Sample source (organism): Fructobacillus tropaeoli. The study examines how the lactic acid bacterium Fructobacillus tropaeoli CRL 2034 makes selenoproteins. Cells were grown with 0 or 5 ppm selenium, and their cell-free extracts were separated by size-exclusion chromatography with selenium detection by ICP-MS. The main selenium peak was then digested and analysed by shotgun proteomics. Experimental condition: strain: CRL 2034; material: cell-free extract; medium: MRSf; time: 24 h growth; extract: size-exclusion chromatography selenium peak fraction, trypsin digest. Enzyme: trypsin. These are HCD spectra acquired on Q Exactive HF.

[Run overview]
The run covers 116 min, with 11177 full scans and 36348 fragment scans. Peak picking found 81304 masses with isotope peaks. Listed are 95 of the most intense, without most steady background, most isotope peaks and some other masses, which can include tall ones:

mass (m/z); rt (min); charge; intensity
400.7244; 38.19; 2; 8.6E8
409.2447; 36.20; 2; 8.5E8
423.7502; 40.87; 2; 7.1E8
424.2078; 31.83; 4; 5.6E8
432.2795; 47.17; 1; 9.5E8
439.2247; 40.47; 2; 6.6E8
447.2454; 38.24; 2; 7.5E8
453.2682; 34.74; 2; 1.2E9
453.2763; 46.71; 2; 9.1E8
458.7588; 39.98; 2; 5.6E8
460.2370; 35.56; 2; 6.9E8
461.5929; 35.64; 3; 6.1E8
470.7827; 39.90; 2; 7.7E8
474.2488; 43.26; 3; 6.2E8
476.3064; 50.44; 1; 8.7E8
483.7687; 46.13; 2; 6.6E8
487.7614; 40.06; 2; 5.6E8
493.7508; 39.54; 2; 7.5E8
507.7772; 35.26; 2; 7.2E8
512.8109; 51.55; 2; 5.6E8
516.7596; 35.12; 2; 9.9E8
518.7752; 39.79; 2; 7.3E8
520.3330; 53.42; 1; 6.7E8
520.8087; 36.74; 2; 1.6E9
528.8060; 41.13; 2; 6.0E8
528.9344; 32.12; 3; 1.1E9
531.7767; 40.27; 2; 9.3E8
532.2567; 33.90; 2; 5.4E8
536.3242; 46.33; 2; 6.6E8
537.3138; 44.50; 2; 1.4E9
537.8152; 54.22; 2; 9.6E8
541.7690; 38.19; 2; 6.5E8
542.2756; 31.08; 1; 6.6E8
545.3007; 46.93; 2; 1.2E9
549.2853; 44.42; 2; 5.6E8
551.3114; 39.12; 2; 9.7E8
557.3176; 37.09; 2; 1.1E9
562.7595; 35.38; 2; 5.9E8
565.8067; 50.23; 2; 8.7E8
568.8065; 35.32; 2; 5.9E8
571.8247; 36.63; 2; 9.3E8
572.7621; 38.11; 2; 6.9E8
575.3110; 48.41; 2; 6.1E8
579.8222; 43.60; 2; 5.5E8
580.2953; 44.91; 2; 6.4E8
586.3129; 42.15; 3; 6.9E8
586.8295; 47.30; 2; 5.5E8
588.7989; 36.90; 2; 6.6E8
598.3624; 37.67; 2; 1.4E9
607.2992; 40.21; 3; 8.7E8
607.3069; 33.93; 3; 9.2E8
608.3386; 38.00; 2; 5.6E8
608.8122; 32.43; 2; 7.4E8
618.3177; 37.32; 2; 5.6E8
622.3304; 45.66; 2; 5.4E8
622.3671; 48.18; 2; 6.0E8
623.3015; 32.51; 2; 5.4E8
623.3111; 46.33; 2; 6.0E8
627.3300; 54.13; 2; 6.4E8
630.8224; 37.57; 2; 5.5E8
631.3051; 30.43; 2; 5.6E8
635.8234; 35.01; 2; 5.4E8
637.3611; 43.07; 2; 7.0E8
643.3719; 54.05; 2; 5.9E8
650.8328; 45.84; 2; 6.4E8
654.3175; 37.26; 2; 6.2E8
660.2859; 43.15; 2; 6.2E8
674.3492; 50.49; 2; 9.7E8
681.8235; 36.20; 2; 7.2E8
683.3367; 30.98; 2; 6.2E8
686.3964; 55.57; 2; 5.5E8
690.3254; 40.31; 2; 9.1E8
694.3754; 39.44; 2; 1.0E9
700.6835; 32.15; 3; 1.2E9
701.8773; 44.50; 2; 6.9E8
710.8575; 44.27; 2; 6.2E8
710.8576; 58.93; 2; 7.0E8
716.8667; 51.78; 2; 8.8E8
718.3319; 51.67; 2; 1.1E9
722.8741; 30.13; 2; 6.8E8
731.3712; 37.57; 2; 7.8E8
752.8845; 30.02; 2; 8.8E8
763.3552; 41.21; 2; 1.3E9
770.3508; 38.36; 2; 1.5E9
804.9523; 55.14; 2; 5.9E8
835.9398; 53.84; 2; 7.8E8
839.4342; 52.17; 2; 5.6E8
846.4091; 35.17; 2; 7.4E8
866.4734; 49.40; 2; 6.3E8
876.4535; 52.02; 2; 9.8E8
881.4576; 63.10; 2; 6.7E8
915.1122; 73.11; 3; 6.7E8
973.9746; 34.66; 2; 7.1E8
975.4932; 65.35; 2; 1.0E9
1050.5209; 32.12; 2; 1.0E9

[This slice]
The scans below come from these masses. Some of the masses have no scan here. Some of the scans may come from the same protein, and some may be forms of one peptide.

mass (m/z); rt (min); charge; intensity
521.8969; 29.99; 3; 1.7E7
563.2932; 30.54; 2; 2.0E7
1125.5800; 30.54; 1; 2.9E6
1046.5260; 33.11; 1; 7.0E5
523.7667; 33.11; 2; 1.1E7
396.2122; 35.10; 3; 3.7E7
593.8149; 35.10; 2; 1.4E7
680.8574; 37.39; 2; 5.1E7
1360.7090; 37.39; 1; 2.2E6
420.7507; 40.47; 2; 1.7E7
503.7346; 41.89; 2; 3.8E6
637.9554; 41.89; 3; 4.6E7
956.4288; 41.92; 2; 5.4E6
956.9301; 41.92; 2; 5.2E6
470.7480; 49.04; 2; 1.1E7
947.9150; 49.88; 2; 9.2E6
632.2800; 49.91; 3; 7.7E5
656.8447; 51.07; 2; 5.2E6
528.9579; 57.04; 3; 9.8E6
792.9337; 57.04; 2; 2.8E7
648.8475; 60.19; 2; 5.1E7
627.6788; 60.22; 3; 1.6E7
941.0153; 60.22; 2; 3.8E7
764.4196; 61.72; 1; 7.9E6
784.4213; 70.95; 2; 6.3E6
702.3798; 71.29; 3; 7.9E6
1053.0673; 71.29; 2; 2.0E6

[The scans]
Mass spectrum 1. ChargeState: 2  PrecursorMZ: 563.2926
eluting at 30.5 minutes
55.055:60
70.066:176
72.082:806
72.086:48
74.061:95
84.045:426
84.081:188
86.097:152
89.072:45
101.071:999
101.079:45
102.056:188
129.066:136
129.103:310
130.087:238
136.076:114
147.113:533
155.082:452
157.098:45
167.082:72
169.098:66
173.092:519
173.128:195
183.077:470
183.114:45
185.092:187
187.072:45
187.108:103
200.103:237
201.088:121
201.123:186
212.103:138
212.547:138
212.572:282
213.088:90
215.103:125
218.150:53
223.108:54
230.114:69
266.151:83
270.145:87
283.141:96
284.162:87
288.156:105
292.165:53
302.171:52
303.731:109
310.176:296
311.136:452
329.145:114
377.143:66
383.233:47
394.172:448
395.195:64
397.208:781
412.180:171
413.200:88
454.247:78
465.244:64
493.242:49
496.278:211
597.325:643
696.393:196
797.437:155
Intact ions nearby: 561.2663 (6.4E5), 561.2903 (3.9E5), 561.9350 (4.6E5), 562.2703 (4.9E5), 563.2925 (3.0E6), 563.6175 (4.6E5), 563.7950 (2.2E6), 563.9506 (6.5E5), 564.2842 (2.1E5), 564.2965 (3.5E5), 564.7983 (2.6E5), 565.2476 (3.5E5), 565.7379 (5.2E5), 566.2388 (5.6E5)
Proposed sequence: EAQTVTVSYK
Confidence: almost certain
Source protein: GntR family (MngR) (FTRO_0060680, A0A3F3H4G2)
Labelled peaks:
y(1)	147.113
y(2)	310.176
y(3)	397.208
y(4)	496.278
y(5)	597.325
y(6)	696.393
y(7)	797.437
b(2)	201.088
b(3)	329.145
y(1)-H2O	129.103
y(1)-NH3	130.087
y(2)-H2O	292.165
y(8)-H2O^2	454.247
b(2)-H2O	183.077
b(3)-H2O	311.136
b(4)-H2O	412.180
a(1)	102.056
a(2)	173.092
int. VS-H2O	169.098
int. TV-CO	173.128
int. TV-H2O	183.114
int. VS	187.108
int. AQ	200.103
int. TV	201.123
int. QT-H2O	212.103
int. QT	230.114
int. TVS-H2O	270.145
int. TVT-H2O	284.162
int. TVS	288.156
int. TVT	302.171
immonium V	72.082
immonium T	74.061
immonium E-H2O	84.045
immonium K-NH3	84.081
immonium Q	101.071
immonium Y	136.076

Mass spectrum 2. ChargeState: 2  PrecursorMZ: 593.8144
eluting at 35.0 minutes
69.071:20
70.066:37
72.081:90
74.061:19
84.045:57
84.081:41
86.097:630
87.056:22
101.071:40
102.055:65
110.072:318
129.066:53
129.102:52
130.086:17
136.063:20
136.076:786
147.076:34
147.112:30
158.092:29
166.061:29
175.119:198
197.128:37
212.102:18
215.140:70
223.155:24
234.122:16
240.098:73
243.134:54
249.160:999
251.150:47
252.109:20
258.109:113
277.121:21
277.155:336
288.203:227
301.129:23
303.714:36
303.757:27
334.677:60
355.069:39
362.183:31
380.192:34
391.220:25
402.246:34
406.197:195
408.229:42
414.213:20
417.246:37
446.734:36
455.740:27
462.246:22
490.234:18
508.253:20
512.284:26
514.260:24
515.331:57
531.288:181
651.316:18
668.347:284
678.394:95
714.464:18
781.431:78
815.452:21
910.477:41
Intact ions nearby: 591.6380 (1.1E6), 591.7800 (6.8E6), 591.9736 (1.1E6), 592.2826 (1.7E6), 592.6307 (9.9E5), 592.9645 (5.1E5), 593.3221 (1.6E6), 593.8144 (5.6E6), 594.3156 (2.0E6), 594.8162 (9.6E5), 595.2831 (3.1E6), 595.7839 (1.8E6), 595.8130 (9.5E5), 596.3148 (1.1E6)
Proposed sequence: YIEIHNEIR
Confidence: almost certain
Source protein: GntR family (MngR) (FTRO_0060680, A0A3F3H4G2)
Labelled peaks:
y(1)	175.119
y(2)	288.203
y(3)	417.246
y(4)	531.288
y(5)	668.347
y(5)^2	334.677
y(6)	781.431
y(6)^2	391.220
y(7)	910.477
y(7)^2	455.740
y(8)^2	512.284
b(2)	277.155
b(3)	406.197
y(1)-NH3	158.092
y(4)-NH3	514.260
y(5)-NH3	651.316
y(7)-H2O^2	446.734
a(2)	249.160
int. IE-CO	215.140
int. IH-CO	223.155
int. IE	243.134
int. IH	251.150
int. HN	252.109
int. EIH-H2O	362.183
int. EIH	380.192
immonium E-H2O	84.045
immonium L/I	86.097
immonium N	87.056
immonium E	102.055
immonium H	110.072
immonium Y	136.076

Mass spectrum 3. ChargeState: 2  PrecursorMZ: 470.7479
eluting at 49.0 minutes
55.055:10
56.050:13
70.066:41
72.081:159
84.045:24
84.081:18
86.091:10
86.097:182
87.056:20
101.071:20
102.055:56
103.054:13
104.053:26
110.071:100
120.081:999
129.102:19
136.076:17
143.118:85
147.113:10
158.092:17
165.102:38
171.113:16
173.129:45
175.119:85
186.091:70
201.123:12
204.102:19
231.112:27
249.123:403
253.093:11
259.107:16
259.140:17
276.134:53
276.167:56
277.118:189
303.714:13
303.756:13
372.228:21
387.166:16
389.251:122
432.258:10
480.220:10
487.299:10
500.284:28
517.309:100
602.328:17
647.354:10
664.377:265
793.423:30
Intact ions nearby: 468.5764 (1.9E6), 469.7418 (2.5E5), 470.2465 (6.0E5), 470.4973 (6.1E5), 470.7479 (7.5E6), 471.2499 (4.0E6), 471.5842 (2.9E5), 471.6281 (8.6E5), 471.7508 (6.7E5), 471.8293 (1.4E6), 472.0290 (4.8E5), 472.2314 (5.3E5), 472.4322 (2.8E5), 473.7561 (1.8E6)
Proposed sequence: FEFQLTR
Confidence: almost certain
Source protein: GntR family (MngR) (FTRO_0060680, A0A3F3H4G2)
Labelled peaks:
y(1)	175.119
y(2)	276.167
y(3)	389.251
y(4)	517.309
y(5)	664.377
y(6)	793.423
b(2)	277.118
y(1)-NH3	158.092
y(2)-NH3	259.140
y(3)-NH3	372.228
y(4)-NH3	500.284
y(5)-NH3	647.354
b(2)-H2O	259.107
a(2)	249.123
int. FQ	276.134
immonium E-H2O	84.045
immonium L/I	86.097
immonium Q	101.071
immonium E	102.055
immonium F	120.081

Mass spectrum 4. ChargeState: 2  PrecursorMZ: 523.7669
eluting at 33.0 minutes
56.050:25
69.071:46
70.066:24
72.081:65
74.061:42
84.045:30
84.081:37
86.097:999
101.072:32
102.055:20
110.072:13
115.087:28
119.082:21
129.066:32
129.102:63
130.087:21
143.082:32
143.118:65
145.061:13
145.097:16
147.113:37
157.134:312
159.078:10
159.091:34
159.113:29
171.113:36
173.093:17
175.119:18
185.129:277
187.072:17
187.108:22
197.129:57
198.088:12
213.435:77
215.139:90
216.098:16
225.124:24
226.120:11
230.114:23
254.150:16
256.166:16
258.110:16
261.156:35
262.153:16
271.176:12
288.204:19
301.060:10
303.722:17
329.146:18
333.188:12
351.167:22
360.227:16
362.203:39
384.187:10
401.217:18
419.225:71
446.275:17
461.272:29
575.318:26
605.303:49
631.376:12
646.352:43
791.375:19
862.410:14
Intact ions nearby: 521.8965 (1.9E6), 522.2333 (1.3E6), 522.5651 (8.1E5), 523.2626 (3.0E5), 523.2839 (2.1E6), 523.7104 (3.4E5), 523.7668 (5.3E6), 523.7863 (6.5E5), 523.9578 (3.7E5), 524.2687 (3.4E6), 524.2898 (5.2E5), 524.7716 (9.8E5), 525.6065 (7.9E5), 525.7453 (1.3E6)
Proposed sequence: IAAGEWGTNK
Confidence: almost certain
Source protein: GntR family (MngR) (FTRO_0060680, A0A3F3H4G2)
Labelled peaks:
y(1)	147.113
y(2)	261.156
y(3)	362.203
y(4)	419.225
y(5)	605.303
y(7)	791.375
y(8)	862.410
b(2)	185.129
b(3)	256.166
y(1)-H2O	129.102
y(1)-NH3	130.087
y(4)-H2O	401.217
a(2)	157.134
int. AG-CO	101.072
int. AA-CO	115.087
int. AG	129.066
int. AA	143.082
int. GT	159.078
int. GE	187.072
int. TN-H2O	198.088
int. TN	216.098
int. AGE	258.110
int. AAGE	329.146
immonium T	74.061
immonium E-H2O	84.045
immonium K-NH3	84.081
immonium L/I	86.097
immonium E	102.055
immonium W	159.091

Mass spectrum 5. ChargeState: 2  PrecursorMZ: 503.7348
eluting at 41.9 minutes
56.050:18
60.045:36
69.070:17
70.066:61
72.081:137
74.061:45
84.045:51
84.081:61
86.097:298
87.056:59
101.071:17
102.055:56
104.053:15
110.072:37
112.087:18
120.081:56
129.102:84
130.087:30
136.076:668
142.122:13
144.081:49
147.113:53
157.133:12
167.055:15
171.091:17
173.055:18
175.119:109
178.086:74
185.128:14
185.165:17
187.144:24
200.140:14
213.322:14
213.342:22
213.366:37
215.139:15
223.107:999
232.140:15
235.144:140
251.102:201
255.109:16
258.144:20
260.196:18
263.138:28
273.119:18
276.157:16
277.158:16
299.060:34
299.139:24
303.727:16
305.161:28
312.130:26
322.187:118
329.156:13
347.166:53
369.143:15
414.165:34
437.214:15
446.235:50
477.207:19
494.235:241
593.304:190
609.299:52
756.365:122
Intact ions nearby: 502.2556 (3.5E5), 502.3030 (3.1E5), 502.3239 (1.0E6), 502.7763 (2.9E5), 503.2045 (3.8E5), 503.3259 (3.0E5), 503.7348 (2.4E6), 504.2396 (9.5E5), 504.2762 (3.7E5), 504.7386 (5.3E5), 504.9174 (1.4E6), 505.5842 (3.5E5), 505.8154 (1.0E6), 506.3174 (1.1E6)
Proposed sequence: SYYVGDRF
Confidence: almost certain
Source protein: GntR family (MngR) (FTRO_0060680, A0A3F3H4G2)
Labelled peaks:
y(2)	322.187
y(3)	437.214
y(4)	494.235
y(5)	593.304
y(6)	756.365
b(2)	251.102
b(3)	414.165
y(2)-NH3	305.161
y(4)-NH3	477.207
a(1)	60.045
a(2)	223.107
int. GD	173.055
int. YV-CO	235.144
int. YV	263.138
int. GDR	329.156
immonium V	72.081
immonium R-NH3	112.087
immonium F	120.081
immonium Y	136.076

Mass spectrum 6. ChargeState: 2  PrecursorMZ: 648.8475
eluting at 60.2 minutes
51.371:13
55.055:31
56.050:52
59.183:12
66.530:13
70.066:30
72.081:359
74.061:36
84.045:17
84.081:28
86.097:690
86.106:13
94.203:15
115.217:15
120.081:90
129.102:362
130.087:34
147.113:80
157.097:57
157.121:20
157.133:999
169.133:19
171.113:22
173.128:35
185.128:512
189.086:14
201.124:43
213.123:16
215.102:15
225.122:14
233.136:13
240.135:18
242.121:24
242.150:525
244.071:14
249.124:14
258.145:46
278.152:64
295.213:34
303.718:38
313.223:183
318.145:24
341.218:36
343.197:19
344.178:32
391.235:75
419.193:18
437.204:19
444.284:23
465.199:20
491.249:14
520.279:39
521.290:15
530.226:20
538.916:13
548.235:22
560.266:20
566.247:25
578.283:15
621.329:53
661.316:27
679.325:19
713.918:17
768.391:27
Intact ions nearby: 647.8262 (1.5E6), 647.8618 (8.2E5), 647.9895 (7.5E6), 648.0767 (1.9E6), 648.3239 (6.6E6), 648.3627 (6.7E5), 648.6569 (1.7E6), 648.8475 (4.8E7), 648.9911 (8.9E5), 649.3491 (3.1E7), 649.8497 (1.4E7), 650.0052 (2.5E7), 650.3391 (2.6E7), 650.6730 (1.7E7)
Proposed sequence: ALGVTSFTELMK
Confidence: almost certain
Source protein: GntR family (MngR) (FTRO_0060680, A0A3F3H4G2)
Labelled peaks:
y(1)	147.113
y(2)	278.152
y(3)	391.235
y(4)	520.279
y(5)	621.329
y(6)	768.391
b(2)	185.128
b(3)	242.150
b(4)	341.218
y(1)-H2O	129.102
y(1)-NH3	130.087
a(2)	157.133
a(4)	313.223
int. GV	157.097
int. LG	171.113
int. VT-CO	173.128
int. TS	189.086
int. VT	201.124
int. GVT-H2O	240.135
int. FT	249.124
int. GVT	258.145
int. TEL	344.178
int. TSFT	437.204
int. SFTE	465.199
int. FTEL	491.249
immonium V	72.081
immonium T	74.061
immonium E-H2O	84.045
immonium K-NH3	84.081
immonium L/I	86.097
immonium F	120.081

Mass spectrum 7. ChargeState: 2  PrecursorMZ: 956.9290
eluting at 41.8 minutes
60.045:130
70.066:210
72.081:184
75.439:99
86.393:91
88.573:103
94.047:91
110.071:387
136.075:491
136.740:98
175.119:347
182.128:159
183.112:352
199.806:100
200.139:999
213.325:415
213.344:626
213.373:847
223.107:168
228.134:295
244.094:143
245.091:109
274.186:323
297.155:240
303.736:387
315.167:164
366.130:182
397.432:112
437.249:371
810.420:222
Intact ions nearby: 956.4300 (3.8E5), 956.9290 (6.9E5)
Proposed sequence: QVSYDQEDHPFEYVR via the M+1 peak
Confidence: more likely than not
Source protein: GntR family (MngR) (FTRO_0060680, A0A3F3H4G2), if the peptide is right
Labelled peaks:
y(1)	175.119
y(2)	274.186
y(3)	437.249
y(6)	810.420
b(2)	228.134
b(3)	315.167
b(3)-H2O	297.155
a(2)	200.139
int. DQ	244.094
int. SYD	366.130
immonium S	60.045
immonium P	70.066
immonium V	72.081
immonium H	110.071
immonium Y	136.075

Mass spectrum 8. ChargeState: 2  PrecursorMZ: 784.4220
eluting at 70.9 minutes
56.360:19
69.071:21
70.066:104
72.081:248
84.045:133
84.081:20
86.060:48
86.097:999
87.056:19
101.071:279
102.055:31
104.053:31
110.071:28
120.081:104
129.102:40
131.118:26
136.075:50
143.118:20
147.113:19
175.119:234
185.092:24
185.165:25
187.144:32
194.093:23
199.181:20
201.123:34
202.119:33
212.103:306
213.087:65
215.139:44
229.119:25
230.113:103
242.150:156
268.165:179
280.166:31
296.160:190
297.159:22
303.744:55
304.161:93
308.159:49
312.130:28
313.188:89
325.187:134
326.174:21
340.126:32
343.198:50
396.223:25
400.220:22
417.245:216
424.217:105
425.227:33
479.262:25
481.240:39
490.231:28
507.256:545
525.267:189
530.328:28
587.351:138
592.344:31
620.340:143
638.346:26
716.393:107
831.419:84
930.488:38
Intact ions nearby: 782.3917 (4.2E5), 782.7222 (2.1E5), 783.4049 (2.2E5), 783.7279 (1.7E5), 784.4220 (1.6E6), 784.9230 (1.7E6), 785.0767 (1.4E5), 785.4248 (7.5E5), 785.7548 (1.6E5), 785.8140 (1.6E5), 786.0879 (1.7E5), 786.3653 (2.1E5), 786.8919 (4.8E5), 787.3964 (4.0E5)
Proposed sequence: [Gln->pyro-Glu]-QAIQTLVDEGILER
Confidence: almost certain
Source protein: GntR family (MngR) (FTRO_0060680, A0A3F3H4G2)
Labelled peaks:
y(1)	175.119
y(2)	304.161
y(3)	417.245
y(4)	530.328
y(5)	587.351
y(6)	716.393
y(7)	831.419
y(8)	930.488
b(3)	296.160
b(4)	424.217
b(5)	525.267
b(6)	638.346
y(3)-NH3	400.220
b(5)-H2O	507.256
b(6)-H2O	620.340
a(1)	84.045
a(3)	268.165
a(4)	396.223
int. TL-CO	187.144
int. QT-CO	202.119
int. QT-H2O	212.103
int. TL	215.139
int. QT	230.113
int. IQ	242.150
int. AIQ	313.188
int. IQT-H2O	325.187
int. IQT	343.198
immonium V	72.081
immonium L/I	86.097
immonium Q	101.071
immonium E	102.055

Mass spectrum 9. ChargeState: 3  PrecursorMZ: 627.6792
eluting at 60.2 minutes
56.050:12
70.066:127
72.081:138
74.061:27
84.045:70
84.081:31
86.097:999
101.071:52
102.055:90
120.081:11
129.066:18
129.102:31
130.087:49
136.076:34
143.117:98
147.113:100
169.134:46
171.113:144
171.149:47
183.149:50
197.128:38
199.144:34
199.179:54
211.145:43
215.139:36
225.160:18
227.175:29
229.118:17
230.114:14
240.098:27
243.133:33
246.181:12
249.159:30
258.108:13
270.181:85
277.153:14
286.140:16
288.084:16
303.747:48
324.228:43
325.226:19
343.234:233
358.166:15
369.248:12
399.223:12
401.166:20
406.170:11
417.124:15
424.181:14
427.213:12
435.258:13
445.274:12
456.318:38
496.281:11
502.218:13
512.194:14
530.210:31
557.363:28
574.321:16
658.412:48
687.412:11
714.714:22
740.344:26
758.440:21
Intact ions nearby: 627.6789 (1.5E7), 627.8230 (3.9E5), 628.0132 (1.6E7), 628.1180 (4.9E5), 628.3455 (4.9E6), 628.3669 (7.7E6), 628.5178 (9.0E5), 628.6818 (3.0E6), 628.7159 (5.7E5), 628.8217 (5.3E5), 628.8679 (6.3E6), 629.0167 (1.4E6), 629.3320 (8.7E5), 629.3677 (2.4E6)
Proposed sequence: LGDDEPILLEQTTLPVK
Confidence: almost certain
Source protein: GntR family (MngR) (FTRO_0060680, A0A3F3H4G2)
Labelled peaks:
y(1)	147.113
y(1)^2	74.061
y(2)	246.181
y(3)	343.234
y(4)	456.318
y(5)	557.363
y(6)	658.412
b(2)	171.113
b(3)	286.140
b(4)	401.166
b(5)	530.210
b(7)	740.344
y(1)-H2O	129.102
y(1)-NH3	130.087
y(5)-H2O^2	270.181
b(5)-H2O	512.194
a(2)	143.117
int. PV-CO	169.134
int. PI-CO	183.149
int. PV	197.128
int. IL-CO	199.179
int. PI	211.145
int. TL	215.139
int. IL	227.175
int. QT	230.114
int. EQ-H2O	240.098
int. LE	243.133
int. EQ	258.108
int. GDD	288.084
int. PIL	324.228
int. GDDE	417.124
immonium P	70.066
immonium V	72.081
immonium E-H2O	84.045
immonium K-NH3	84.081
immonium L/I	86.097
immonium Q	101.071
immonium E	102.055

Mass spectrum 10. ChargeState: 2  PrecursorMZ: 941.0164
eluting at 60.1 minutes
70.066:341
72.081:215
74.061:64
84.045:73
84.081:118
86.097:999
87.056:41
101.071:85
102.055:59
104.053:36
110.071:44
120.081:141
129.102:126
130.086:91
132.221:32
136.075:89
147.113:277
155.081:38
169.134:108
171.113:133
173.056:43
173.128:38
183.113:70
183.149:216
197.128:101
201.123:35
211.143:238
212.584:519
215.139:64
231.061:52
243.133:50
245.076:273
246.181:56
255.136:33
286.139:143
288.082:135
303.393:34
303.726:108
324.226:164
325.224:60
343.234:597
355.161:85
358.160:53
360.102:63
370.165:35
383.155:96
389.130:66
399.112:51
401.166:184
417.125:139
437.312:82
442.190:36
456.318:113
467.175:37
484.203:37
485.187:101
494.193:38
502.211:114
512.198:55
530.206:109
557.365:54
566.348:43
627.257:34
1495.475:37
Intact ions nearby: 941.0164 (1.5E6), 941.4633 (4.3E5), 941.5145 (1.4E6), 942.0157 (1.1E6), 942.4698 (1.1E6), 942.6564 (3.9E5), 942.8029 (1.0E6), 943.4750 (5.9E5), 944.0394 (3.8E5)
Same neutral mass as scan 9, at another charge and at about the same time. The peaks in common include scan 9's b(3), b(4), b(5), y(1), y(2), y(3), y(4) and y(5).
Proposed sequence: LGDDEPILLEQTTLPVK
Confidence: almost certain
Source protein: GntR family (MngR) (FTRO_0060680, A0A3F3H4G2)
Labelled peaks:
y(1)	147.113
y(2)	246.181
y(3)	343.234
y(4)	456.318
y(5)	557.365
b(2)	171.113
b(3)	286.139
b(4)	401.166
b(5)	530.206
b(6)	627.257
y(1)-H2O	129.102
y(1)-NH3	130.086
y(3)-H2O	325.224
b(4)-H2O	383.155
b(5)-H2O	512.198
a(5)	502.211
int. PV-CO	169.134
int. GD	173.056
int. PI-CO	183.149
int. PV	197.128
int. PI	211.143
int. TL	215.139
int. DD	231.061
int. LE	243.133
int. DE	245.076
int. GDD	288.082
int. PIL	324.226
int. DDE	360.102
int. GDDE	417.125
int. PILL	437.312
immonium P	70.066
immonium V	72.081
immonium T	74.061
immonium E-H2O	84.045
immonium K-NH3	84.081
immonium L/I	86.097
immonium Q	101.071
immonium E	102.055

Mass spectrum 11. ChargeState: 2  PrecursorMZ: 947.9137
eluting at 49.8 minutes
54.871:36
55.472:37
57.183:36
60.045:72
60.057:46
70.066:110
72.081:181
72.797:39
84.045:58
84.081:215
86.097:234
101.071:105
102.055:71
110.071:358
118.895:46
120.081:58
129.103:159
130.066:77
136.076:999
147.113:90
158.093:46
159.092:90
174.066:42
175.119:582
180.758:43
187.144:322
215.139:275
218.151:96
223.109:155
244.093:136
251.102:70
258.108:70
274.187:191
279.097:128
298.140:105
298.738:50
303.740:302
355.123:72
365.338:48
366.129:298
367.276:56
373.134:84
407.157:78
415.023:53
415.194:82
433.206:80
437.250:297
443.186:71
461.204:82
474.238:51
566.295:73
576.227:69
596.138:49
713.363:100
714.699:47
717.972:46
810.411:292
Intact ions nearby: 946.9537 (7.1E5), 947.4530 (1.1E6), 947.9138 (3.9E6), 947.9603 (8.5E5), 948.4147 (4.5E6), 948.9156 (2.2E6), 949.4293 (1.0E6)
Proposed sequence: [Gln->pyro-Glu]-QVSYDQEDHPFEYVR
Confidence: almost certain
Source protein: GntR family (MngR) (FTRO_0060680, A0A3F3H4G2)
Labelled peaks:
y(1)	175.119
y(2)	274.187
y(3)	437.250
y(4)	566.295
y(5)	713.363
y(6)	810.411
y(7)^2	474.238
b(3)	298.140
b(4)	461.204
b(5)	576.227
y(1)-NH3	158.093
b(4)-H2O	443.186
a(1)	84.045
a(4)	433.206
int. SY-CO	223.109
int. DQ	244.093
int. SY	251.102
int. QE	258.108
int. YD	279.097
int. DQE-H2O	355.123
int. SYD	366.129
int. DQE	373.134
int. YDQ	407.157
immonium S	60.045
immonium P	70.066
immonium V	72.081
immonium Q	101.071
immonium E	102.055
immonium H	110.071
immonium F	120.081
immonium Y	136.076

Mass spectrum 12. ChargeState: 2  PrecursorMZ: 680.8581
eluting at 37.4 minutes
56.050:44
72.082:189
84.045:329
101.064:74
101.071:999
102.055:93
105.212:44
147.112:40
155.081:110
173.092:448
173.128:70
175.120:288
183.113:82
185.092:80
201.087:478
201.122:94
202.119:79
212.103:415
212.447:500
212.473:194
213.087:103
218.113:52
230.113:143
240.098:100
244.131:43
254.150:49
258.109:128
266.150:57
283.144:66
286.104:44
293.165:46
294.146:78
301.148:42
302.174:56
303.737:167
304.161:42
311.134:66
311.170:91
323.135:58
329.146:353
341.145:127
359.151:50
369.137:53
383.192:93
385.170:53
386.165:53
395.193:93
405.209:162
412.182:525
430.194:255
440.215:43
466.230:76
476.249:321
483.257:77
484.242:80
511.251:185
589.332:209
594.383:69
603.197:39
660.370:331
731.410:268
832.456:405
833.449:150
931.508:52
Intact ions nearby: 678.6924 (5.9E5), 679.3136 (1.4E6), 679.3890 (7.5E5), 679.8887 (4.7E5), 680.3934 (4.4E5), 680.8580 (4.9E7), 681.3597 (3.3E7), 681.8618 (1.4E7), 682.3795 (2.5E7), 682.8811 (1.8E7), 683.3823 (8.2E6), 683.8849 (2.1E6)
Proposed sequence: AEQTVTAALATER
Confidence: almost certain
Source protein: GntR family (MngR) (FTRO_0060680, A0A3F3H4G2)
Labelled peaks:
y(1)	175.120
y(2)	304.161
y(3)	405.209
y(4)	476.249
y(5)	589.332
y(6)	660.370
y(7)	731.410
y(8)	832.456
b(2)	201.087
b(3)	329.146
b(4)	430.194
b(3)-H2O	311.134
b(4)-H2O	412.182
b(5)-H2O	511.251
a(2)	173.092
a(3)	301.148
int. TV-CO	173.128
int. TV-H2O	183.113
int. TV	201.122
int. QT-CO	202.119
int. QT-H2O	212.103
int. QT	230.113
int. EQ-H2O	240.098
int. TAA	244.131
int. EQ	258.109
int. TVT	302.174
immonium V	72.082
immonium E-H2O	84.045
immonium Q	101.071
immonium E	102.055

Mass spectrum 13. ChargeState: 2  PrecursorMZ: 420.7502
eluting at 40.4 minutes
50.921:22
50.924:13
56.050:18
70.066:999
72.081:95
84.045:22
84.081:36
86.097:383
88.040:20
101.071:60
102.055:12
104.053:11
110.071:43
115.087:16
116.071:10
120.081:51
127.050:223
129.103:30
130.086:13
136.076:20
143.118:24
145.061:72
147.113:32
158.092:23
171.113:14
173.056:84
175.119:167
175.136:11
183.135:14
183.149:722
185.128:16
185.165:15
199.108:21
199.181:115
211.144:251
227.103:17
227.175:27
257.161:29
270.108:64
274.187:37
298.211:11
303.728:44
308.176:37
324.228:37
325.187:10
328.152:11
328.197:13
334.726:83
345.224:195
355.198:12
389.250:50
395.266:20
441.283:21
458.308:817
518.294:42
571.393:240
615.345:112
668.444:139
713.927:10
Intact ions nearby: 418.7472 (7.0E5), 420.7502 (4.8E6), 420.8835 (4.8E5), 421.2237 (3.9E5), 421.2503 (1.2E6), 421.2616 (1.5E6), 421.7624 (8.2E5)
Proposed sequence: GDPILAVR
Confidence: almost certain
Source protein: GntR family (MngR) (FTRO_0060680, A0A3F3H4G2)
Labelled peaks:
y(1)	175.119
y(2)	274.187
y(3)	345.224
y(4)	458.308
y(5)	571.393
y(6)	668.444
y(6)^2	334.726
b(2)	173.056
b(3)	270.108
y(1)-NH3	158.092
y(2)-NH3	257.161
y(3)-NH3	328.197
y(4)-NH3	441.283
a(2)	145.061
int. AV-CO	143.118
int. AV	171.113
int. PI-CO	183.149
int. LA	185.128
int. IL-CO	199.181
int. PI	211.144
int. IL	227.175
int. ILA	298.211
int. PIL	324.228
int. PILA	395.266
immonium P	70.066
immonium V	72.081
immonium L/I	86.097
immonium D	88.040

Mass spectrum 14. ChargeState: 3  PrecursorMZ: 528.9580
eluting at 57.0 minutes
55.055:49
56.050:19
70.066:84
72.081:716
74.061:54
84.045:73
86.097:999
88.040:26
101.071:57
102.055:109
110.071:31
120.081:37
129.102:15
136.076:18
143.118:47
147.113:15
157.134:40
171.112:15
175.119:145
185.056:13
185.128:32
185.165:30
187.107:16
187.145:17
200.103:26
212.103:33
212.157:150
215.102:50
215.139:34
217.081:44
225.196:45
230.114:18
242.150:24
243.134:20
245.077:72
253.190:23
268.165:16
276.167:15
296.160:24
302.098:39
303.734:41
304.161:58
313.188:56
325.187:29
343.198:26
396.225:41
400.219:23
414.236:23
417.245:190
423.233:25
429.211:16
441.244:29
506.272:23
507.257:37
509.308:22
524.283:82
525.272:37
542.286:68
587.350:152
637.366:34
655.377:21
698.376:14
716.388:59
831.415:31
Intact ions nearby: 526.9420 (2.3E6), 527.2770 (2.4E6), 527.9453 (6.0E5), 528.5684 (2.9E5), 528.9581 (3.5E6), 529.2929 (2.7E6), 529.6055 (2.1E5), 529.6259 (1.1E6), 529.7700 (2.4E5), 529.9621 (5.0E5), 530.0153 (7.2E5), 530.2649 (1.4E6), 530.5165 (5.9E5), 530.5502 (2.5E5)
Compared with scan 8, this peptide measures about 17.02 Da heavier. Recurring here: that scan's y(1), y(2), y(3), y(5), y(6) and y(7). Shifted by that mass: scan 8's b(3) to 313.188, b(4) to 441.244, b(5) to 542.286, b(6) to 655.377.
Proposed sequence: QAIQTLVDEGILER
Confidence: almost certain
Source protein: GntR family (MngR) (FTRO_0060680, A0A3F3H4G2)
Labelled peaks:
y(1)	175.119
y(2)	304.161
y(3)	417.245
y(5)	587.350
y(6)	716.388
y(7)	831.415
b(2)	200.103
b(3)	313.188
b(4)	441.244
b(5)	542.286
b(6)	655.377
y(3)-NH3	400.219
y(6)-H2O	698.376
b(3)-NH3	296.160
b(4)-H2O	423.233
b(5)-H2O	524.283
b(5)-NH3	525.272
b(6)-H2O	637.366
a(1)	101.071
int. GI-CO	143.118
int. AI-CO	157.134
int. GI	171.112
int. AI	185.128
int. VD-CO	187.107
int. TL-CO	187.145
int. QT-H2O	212.103
int. VD	215.102
int. TL	215.139
int. DE-CO	217.081
int. QT	230.114
int. IQ	242.150
int. LE	243.134
int. DE	245.077
int. DEG	302.098
int. IQT-H2O	325.187
int. IQT	343.198
int. AIQT	414.236
immonium V	72.081
immonium T	74.061
immonium E-H2O	84.045
immonium L/I	86.097
immonium D	88.040
immonium E	102.055

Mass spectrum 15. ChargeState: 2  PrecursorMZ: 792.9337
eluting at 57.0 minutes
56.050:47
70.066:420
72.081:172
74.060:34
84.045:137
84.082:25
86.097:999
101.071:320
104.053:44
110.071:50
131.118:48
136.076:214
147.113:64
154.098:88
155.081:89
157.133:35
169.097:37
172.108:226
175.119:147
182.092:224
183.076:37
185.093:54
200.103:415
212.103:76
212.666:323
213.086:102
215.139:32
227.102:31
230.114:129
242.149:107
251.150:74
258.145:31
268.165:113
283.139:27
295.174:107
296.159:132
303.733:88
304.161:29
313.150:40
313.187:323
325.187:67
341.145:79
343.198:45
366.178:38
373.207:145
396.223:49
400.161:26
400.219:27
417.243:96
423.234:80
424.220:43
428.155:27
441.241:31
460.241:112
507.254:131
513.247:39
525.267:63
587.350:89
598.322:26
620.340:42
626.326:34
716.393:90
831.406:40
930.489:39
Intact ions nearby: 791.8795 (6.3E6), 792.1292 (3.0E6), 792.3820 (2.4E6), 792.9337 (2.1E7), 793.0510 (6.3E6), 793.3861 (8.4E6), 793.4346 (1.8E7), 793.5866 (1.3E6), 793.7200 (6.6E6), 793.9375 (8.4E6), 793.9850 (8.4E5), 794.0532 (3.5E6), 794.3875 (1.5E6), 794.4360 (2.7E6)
Same neutral mass as scan 14, in a different charge state and at about the same time. Recurring here: that scan's b(2), b(3), b(4), y(1), y(2), y(3), y(5) and y(6).
Proposed sequence: QAIQTLVDEGILER
Confidence: almost certain
Source protein: GntR family (MngR) (FTRO_0060680, A0A3F3H4G2)
Labelled peaks:
y(1)	175.119
y(2)	304.161
y(3)	417.243
y(5)	587.350
y(6)	716.393
y(8)	930.489
b(2)	200.103
b(3)	313.187
b(4)	441.241
y(3)-NH3	400.219
b(2)-H2O	182.092
b(2)-NH3	183.076
b(3)-H2O	295.174
b(3)-NH3	296.159
b(4)-H2O	423.234
b(4)-NH3	424.220
b(5)-NH3	525.267
a(1)	101.071
a(2)	172.108
int. QT-H2O	212.103
int. TL	215.139
int. QT	230.114
int. IQ	242.149
int. IQT-H2O	325.187
int. IQT	343.198
immonium V	72.081
immonium T	74.060
immonium E-H2O	84.045
immonium L/I	86.097
Further peaks fit a co-eluting peptide: IHDFIMSLPDQYDTQISPEK/3 at m/z 793.05, with y(1) 147.113, b(2) 251.150, b(3) 366.178, y(3) 373.207, y(4) 460.241, b(4) 513.247, b(5) 626.326

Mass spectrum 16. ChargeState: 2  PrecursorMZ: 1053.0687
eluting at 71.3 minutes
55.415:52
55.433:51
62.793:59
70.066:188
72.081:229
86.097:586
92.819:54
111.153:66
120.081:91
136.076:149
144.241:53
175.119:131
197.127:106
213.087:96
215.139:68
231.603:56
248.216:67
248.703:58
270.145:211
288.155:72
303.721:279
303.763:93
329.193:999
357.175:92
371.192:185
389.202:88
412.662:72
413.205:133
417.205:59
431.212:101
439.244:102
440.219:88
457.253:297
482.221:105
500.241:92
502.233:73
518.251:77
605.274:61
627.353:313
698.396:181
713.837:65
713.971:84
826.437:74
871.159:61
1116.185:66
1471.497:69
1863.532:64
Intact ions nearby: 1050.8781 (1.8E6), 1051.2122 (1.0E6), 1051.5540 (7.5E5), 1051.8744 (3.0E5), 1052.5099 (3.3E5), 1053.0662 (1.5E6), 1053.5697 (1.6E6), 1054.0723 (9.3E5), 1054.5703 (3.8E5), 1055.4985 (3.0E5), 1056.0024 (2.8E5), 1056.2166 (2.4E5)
Proposed sequence: SSLTESLYATLIQAGIQPGR
Confidence: almost certain
Source protein: GntR family (MngR) (FTRO_0060680, A0A3F3H4G2)
Labelled peaks:
y(1)	175.119
y(3)	329.193
y(4)	457.253
y(6)	627.353
y(7)	698.396
y(8)	826.437
b(3)	288.155
b(4)	389.202
b(5)	518.251
b(6)	605.274
y(4)-H2O	439.244
y(4)-NH3	440.219
b(3)-H2O	270.145
b(4)-H2O	371.192
b(5)-H2O	500.241
int. LT-H2O	197.127
int. LT	215.139
int. SLTE	431.212
immonium P	70.066
immonium L/I	86.097
immonium Y	136.076

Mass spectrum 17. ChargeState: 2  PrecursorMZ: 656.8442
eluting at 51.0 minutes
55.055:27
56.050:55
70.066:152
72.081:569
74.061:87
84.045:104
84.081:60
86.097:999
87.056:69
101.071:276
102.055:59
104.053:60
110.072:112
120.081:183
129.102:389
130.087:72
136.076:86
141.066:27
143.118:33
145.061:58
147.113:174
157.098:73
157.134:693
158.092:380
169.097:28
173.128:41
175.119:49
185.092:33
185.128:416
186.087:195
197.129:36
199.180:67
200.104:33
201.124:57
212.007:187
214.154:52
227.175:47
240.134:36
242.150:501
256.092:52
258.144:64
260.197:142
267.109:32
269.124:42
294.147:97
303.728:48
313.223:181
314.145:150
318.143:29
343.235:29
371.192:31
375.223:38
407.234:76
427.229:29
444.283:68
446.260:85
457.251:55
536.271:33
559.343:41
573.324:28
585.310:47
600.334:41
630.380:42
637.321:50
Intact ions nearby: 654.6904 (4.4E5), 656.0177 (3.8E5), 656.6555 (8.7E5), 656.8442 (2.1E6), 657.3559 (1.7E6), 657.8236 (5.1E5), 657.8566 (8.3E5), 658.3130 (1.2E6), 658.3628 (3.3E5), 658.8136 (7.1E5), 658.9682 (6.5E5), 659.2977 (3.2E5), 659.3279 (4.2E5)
Against scan 6, this peptide measures about 15.99 Da heavier. The peaks in common include that scan's b(2), b(3) and y(1). Shifted by that mass: scan 6's y(2) to 294.147, y(3) to 407.234, y(4) to 536.271, y(5) to 637.321.
Proposed sequence: ALGVTSFTELM[Oxidation]K
Confidence: almost certain
Source protein: GntR family (MngR) (FTRO_0060680, A0A3F3H4G2)
Labelled peaks:
y(1)	147.113
y(2)	294.147
y(3)	407.234
y(4)	536.271
y(5)	637.321
b(2)	185.128
b(3)	242.150
y(1)-H2O	129.102
y(1)-NH3	130.087
y(3)-CH4SO	343.235
y(5)-CH4SO	573.324
a(2)	157.134
a(3)	214.154
int. GV	157.098
int. VT-CO	173.128
int. VT	201.124
int. GVT-H2O	240.134
int. GVT	258.144
immonium V	72.081
immonium T	74.061
immonium E-H2O	84.045
immonium K-NH3	84.081
immonium L/I	86.097
immonium E	102.055
immonium M	104.053
immonium F	120.081

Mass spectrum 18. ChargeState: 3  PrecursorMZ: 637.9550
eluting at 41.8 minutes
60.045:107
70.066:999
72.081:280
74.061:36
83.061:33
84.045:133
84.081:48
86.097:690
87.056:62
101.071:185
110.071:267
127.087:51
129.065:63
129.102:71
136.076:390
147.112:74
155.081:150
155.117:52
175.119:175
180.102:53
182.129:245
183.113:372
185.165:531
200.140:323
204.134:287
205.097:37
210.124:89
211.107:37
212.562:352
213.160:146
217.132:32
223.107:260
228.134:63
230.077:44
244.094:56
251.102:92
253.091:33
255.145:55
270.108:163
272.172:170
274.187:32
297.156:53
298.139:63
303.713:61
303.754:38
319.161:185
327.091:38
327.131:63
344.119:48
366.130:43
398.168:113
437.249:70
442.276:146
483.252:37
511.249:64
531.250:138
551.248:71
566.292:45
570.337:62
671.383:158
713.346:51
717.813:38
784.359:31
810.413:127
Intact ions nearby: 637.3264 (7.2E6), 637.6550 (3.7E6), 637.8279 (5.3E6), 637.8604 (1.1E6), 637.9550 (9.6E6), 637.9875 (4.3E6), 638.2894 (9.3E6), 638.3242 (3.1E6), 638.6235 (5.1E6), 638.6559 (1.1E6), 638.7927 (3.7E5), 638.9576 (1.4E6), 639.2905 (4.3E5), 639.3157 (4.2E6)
Compared with scan 11, this peptide measures about 17.03 Da heavier. The peaks in common include that scan's y(1), y(2), y(3), y(4) and y(6).
Proposed sequence: QVSYDQEDHPFEYVR
Confidence: almost certain
Source protein: GntR family (MngR) (FTRO_0060680, A0A3F3H4G2)
Labelled peaks:
y(1)	175.119
y(2)	274.187
y(3)	437.249
y(4)	566.292
y(6)	810.413
y(11)^2	717.813
b(2)	228.134
b(2)-H2O	210.124
b(2)-NH3	211.107
b(3)-H2O	297.156
b(3)-NH3	298.139
a(1)	101.071
a(2)	200.140
int. SYD	366.130
immonium S	60.045
immonium P	70.066
immonium V	72.081
immonium E-H2O	84.045
immonium H	110.071
immonium Y	136.076

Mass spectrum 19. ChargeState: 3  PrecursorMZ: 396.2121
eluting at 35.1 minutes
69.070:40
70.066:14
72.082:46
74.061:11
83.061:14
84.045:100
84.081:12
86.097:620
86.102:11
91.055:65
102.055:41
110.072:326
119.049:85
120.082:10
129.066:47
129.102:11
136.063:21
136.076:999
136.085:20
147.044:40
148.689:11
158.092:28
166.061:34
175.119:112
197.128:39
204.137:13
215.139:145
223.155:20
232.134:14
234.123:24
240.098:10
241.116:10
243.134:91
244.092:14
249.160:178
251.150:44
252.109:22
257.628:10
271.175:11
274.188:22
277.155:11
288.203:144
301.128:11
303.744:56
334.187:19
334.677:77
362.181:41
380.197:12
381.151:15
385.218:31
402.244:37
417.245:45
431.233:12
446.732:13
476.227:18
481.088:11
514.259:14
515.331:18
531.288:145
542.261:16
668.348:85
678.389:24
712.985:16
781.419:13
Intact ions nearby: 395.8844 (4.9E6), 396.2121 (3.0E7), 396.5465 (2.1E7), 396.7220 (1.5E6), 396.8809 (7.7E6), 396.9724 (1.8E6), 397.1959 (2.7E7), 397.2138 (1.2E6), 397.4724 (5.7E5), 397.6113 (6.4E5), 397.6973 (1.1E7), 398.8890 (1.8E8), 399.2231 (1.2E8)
The same neutral mass as scan 2, at another charge and at about the same time. Shared peaks include scan 2's b(2), y(1), y(2), y(3), y(4), y(5) and y(5)^2.
Proposed sequence: YIEIHNEIR
Confidence: almost certain
Source protein: GntR family (MngR) (FTRO_0060680, A0A3F3H4G2)
Labelled peaks:
y(1)	175.119
y(2)	288.203
y(3)	417.245
y(4)	531.288
y(5)	668.348
y(5)^2	334.677
b(2)	277.155
y(1)-NH3	158.092
y(2)-NH3	271.175
y(4)-NH3	514.259
y(7)-H2O^2	446.732
a(2)	249.160
int. IE-CO	215.139
int. IH-CO	223.155
int. IE	243.134
int. NE	244.092
int. IH	251.150
int. HN	252.109
int. HNE	381.151
immonium E-H2O	84.045
immonium L/I	86.097
immonium E	102.055
immonium H	110.072
immonium Y	136.076

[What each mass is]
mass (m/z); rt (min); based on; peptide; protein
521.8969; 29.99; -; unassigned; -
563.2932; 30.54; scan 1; EAQTVTVSYK; GntR family (MngR) (A0A3F3H4G2)
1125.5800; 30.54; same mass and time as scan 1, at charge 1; EAQTVTVSYK; GntR family (MngR) (A0A3F3H4G2)
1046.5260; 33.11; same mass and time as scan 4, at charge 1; IAAGEWGTNK; GntR family (MngR) (A0A3F3H4G2)
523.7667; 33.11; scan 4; IAAGEWGTNK; GntR family (MngR) (A0A3F3H4G2)
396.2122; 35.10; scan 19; YIEIHNEIR; GntR family (MngR) (A0A3F3H4G2)
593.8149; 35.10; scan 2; YIEIHNEIR; GntR family (MngR) (A0A3F3H4G2)
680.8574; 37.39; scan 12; AEQTVTAALATER; GntR family (MngR) (A0A3F3H4G2)
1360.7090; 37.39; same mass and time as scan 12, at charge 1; AEQTVTAALATER; GntR family (MngR) (A0A3F3H4G2)
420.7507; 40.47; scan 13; GDPILAVR; GntR family (MngR) (A0A3F3H4G2)
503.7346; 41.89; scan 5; SYYVGDRF; GntR family (MngR) (A0A3F3H4G2)
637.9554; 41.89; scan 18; QVSYDQEDHPFEYVR; GntR family (MngR) (A0A3F3H4G2)
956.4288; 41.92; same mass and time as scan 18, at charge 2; QVSYDQEDHPFEYVR; GntR family (MngR) (A0A3F3H4G2)
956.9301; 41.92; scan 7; QVSYDQEDHPFEYVR via the M+1 peak (uncertain); GntR family (MngR) (A0A3F3H4G2), if the peptide is right
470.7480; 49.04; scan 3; FEFQLTR; GntR family (MngR) (A0A3F3H4G2)
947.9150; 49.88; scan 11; [Gln->pyro-Glu]-QVSYDQEDHPFEYVR; GntR family (MngR) (A0A3F3H4G2)
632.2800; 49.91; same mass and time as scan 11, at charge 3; [Gln->pyro-Glu]-QVSYDQEDHPFEYVR; GntR family (MngR) (A0A3F3H4G2)
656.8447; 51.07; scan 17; ALGVTSFTELM[Oxidation]K; GntR family (MngR) (A0A3F3H4G2)
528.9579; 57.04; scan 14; QAIQTLVDEGILER; GntR family (MngR) (A0A3F3H4G2)
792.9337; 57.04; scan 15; QAIQTLVDEGILER; GntR family (MngR) (A0A3F3H4G2)
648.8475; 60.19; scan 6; ALGVTSFTELMK; GntR family (MngR) (A0A3F3H4G2)
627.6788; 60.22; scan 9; LGDDEPILLEQTTLPVK; GntR family (MngR) (A0A3F3H4G2)
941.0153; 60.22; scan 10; LGDDEPILLEQTTLPVK; GntR family (MngR) (A0A3F3H4G2)
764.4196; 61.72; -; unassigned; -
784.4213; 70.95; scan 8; [Gln->pyro-Glu]-QAIQTLVDEGILER; GntR family (MngR) (A0A3F3H4G2)
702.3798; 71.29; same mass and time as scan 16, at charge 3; SSLTESLYATLIQAGIQPGR; GntR family (MngR) (A0A3F3H4G2)
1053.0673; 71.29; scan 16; SSLTESLYATLIQAGIQPGR; GntR family (MngR) (A0A3F3H4G2)

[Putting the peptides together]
- Scans 1, 2, 3, 4, 5, 6, 8, 9, 10, 11, 12, 13, 14, 15, 16, 17, 18 and 19: 12 peptides of GntR family (MngR) (FTRO_0060680, A0A3F3H4G2). These scans cover residues 6-14, 17-26, 47-60, 77-88, 93-102, 130-146, 154-186 and 196-232 of its 232 residues. Scan 7 may belong here too.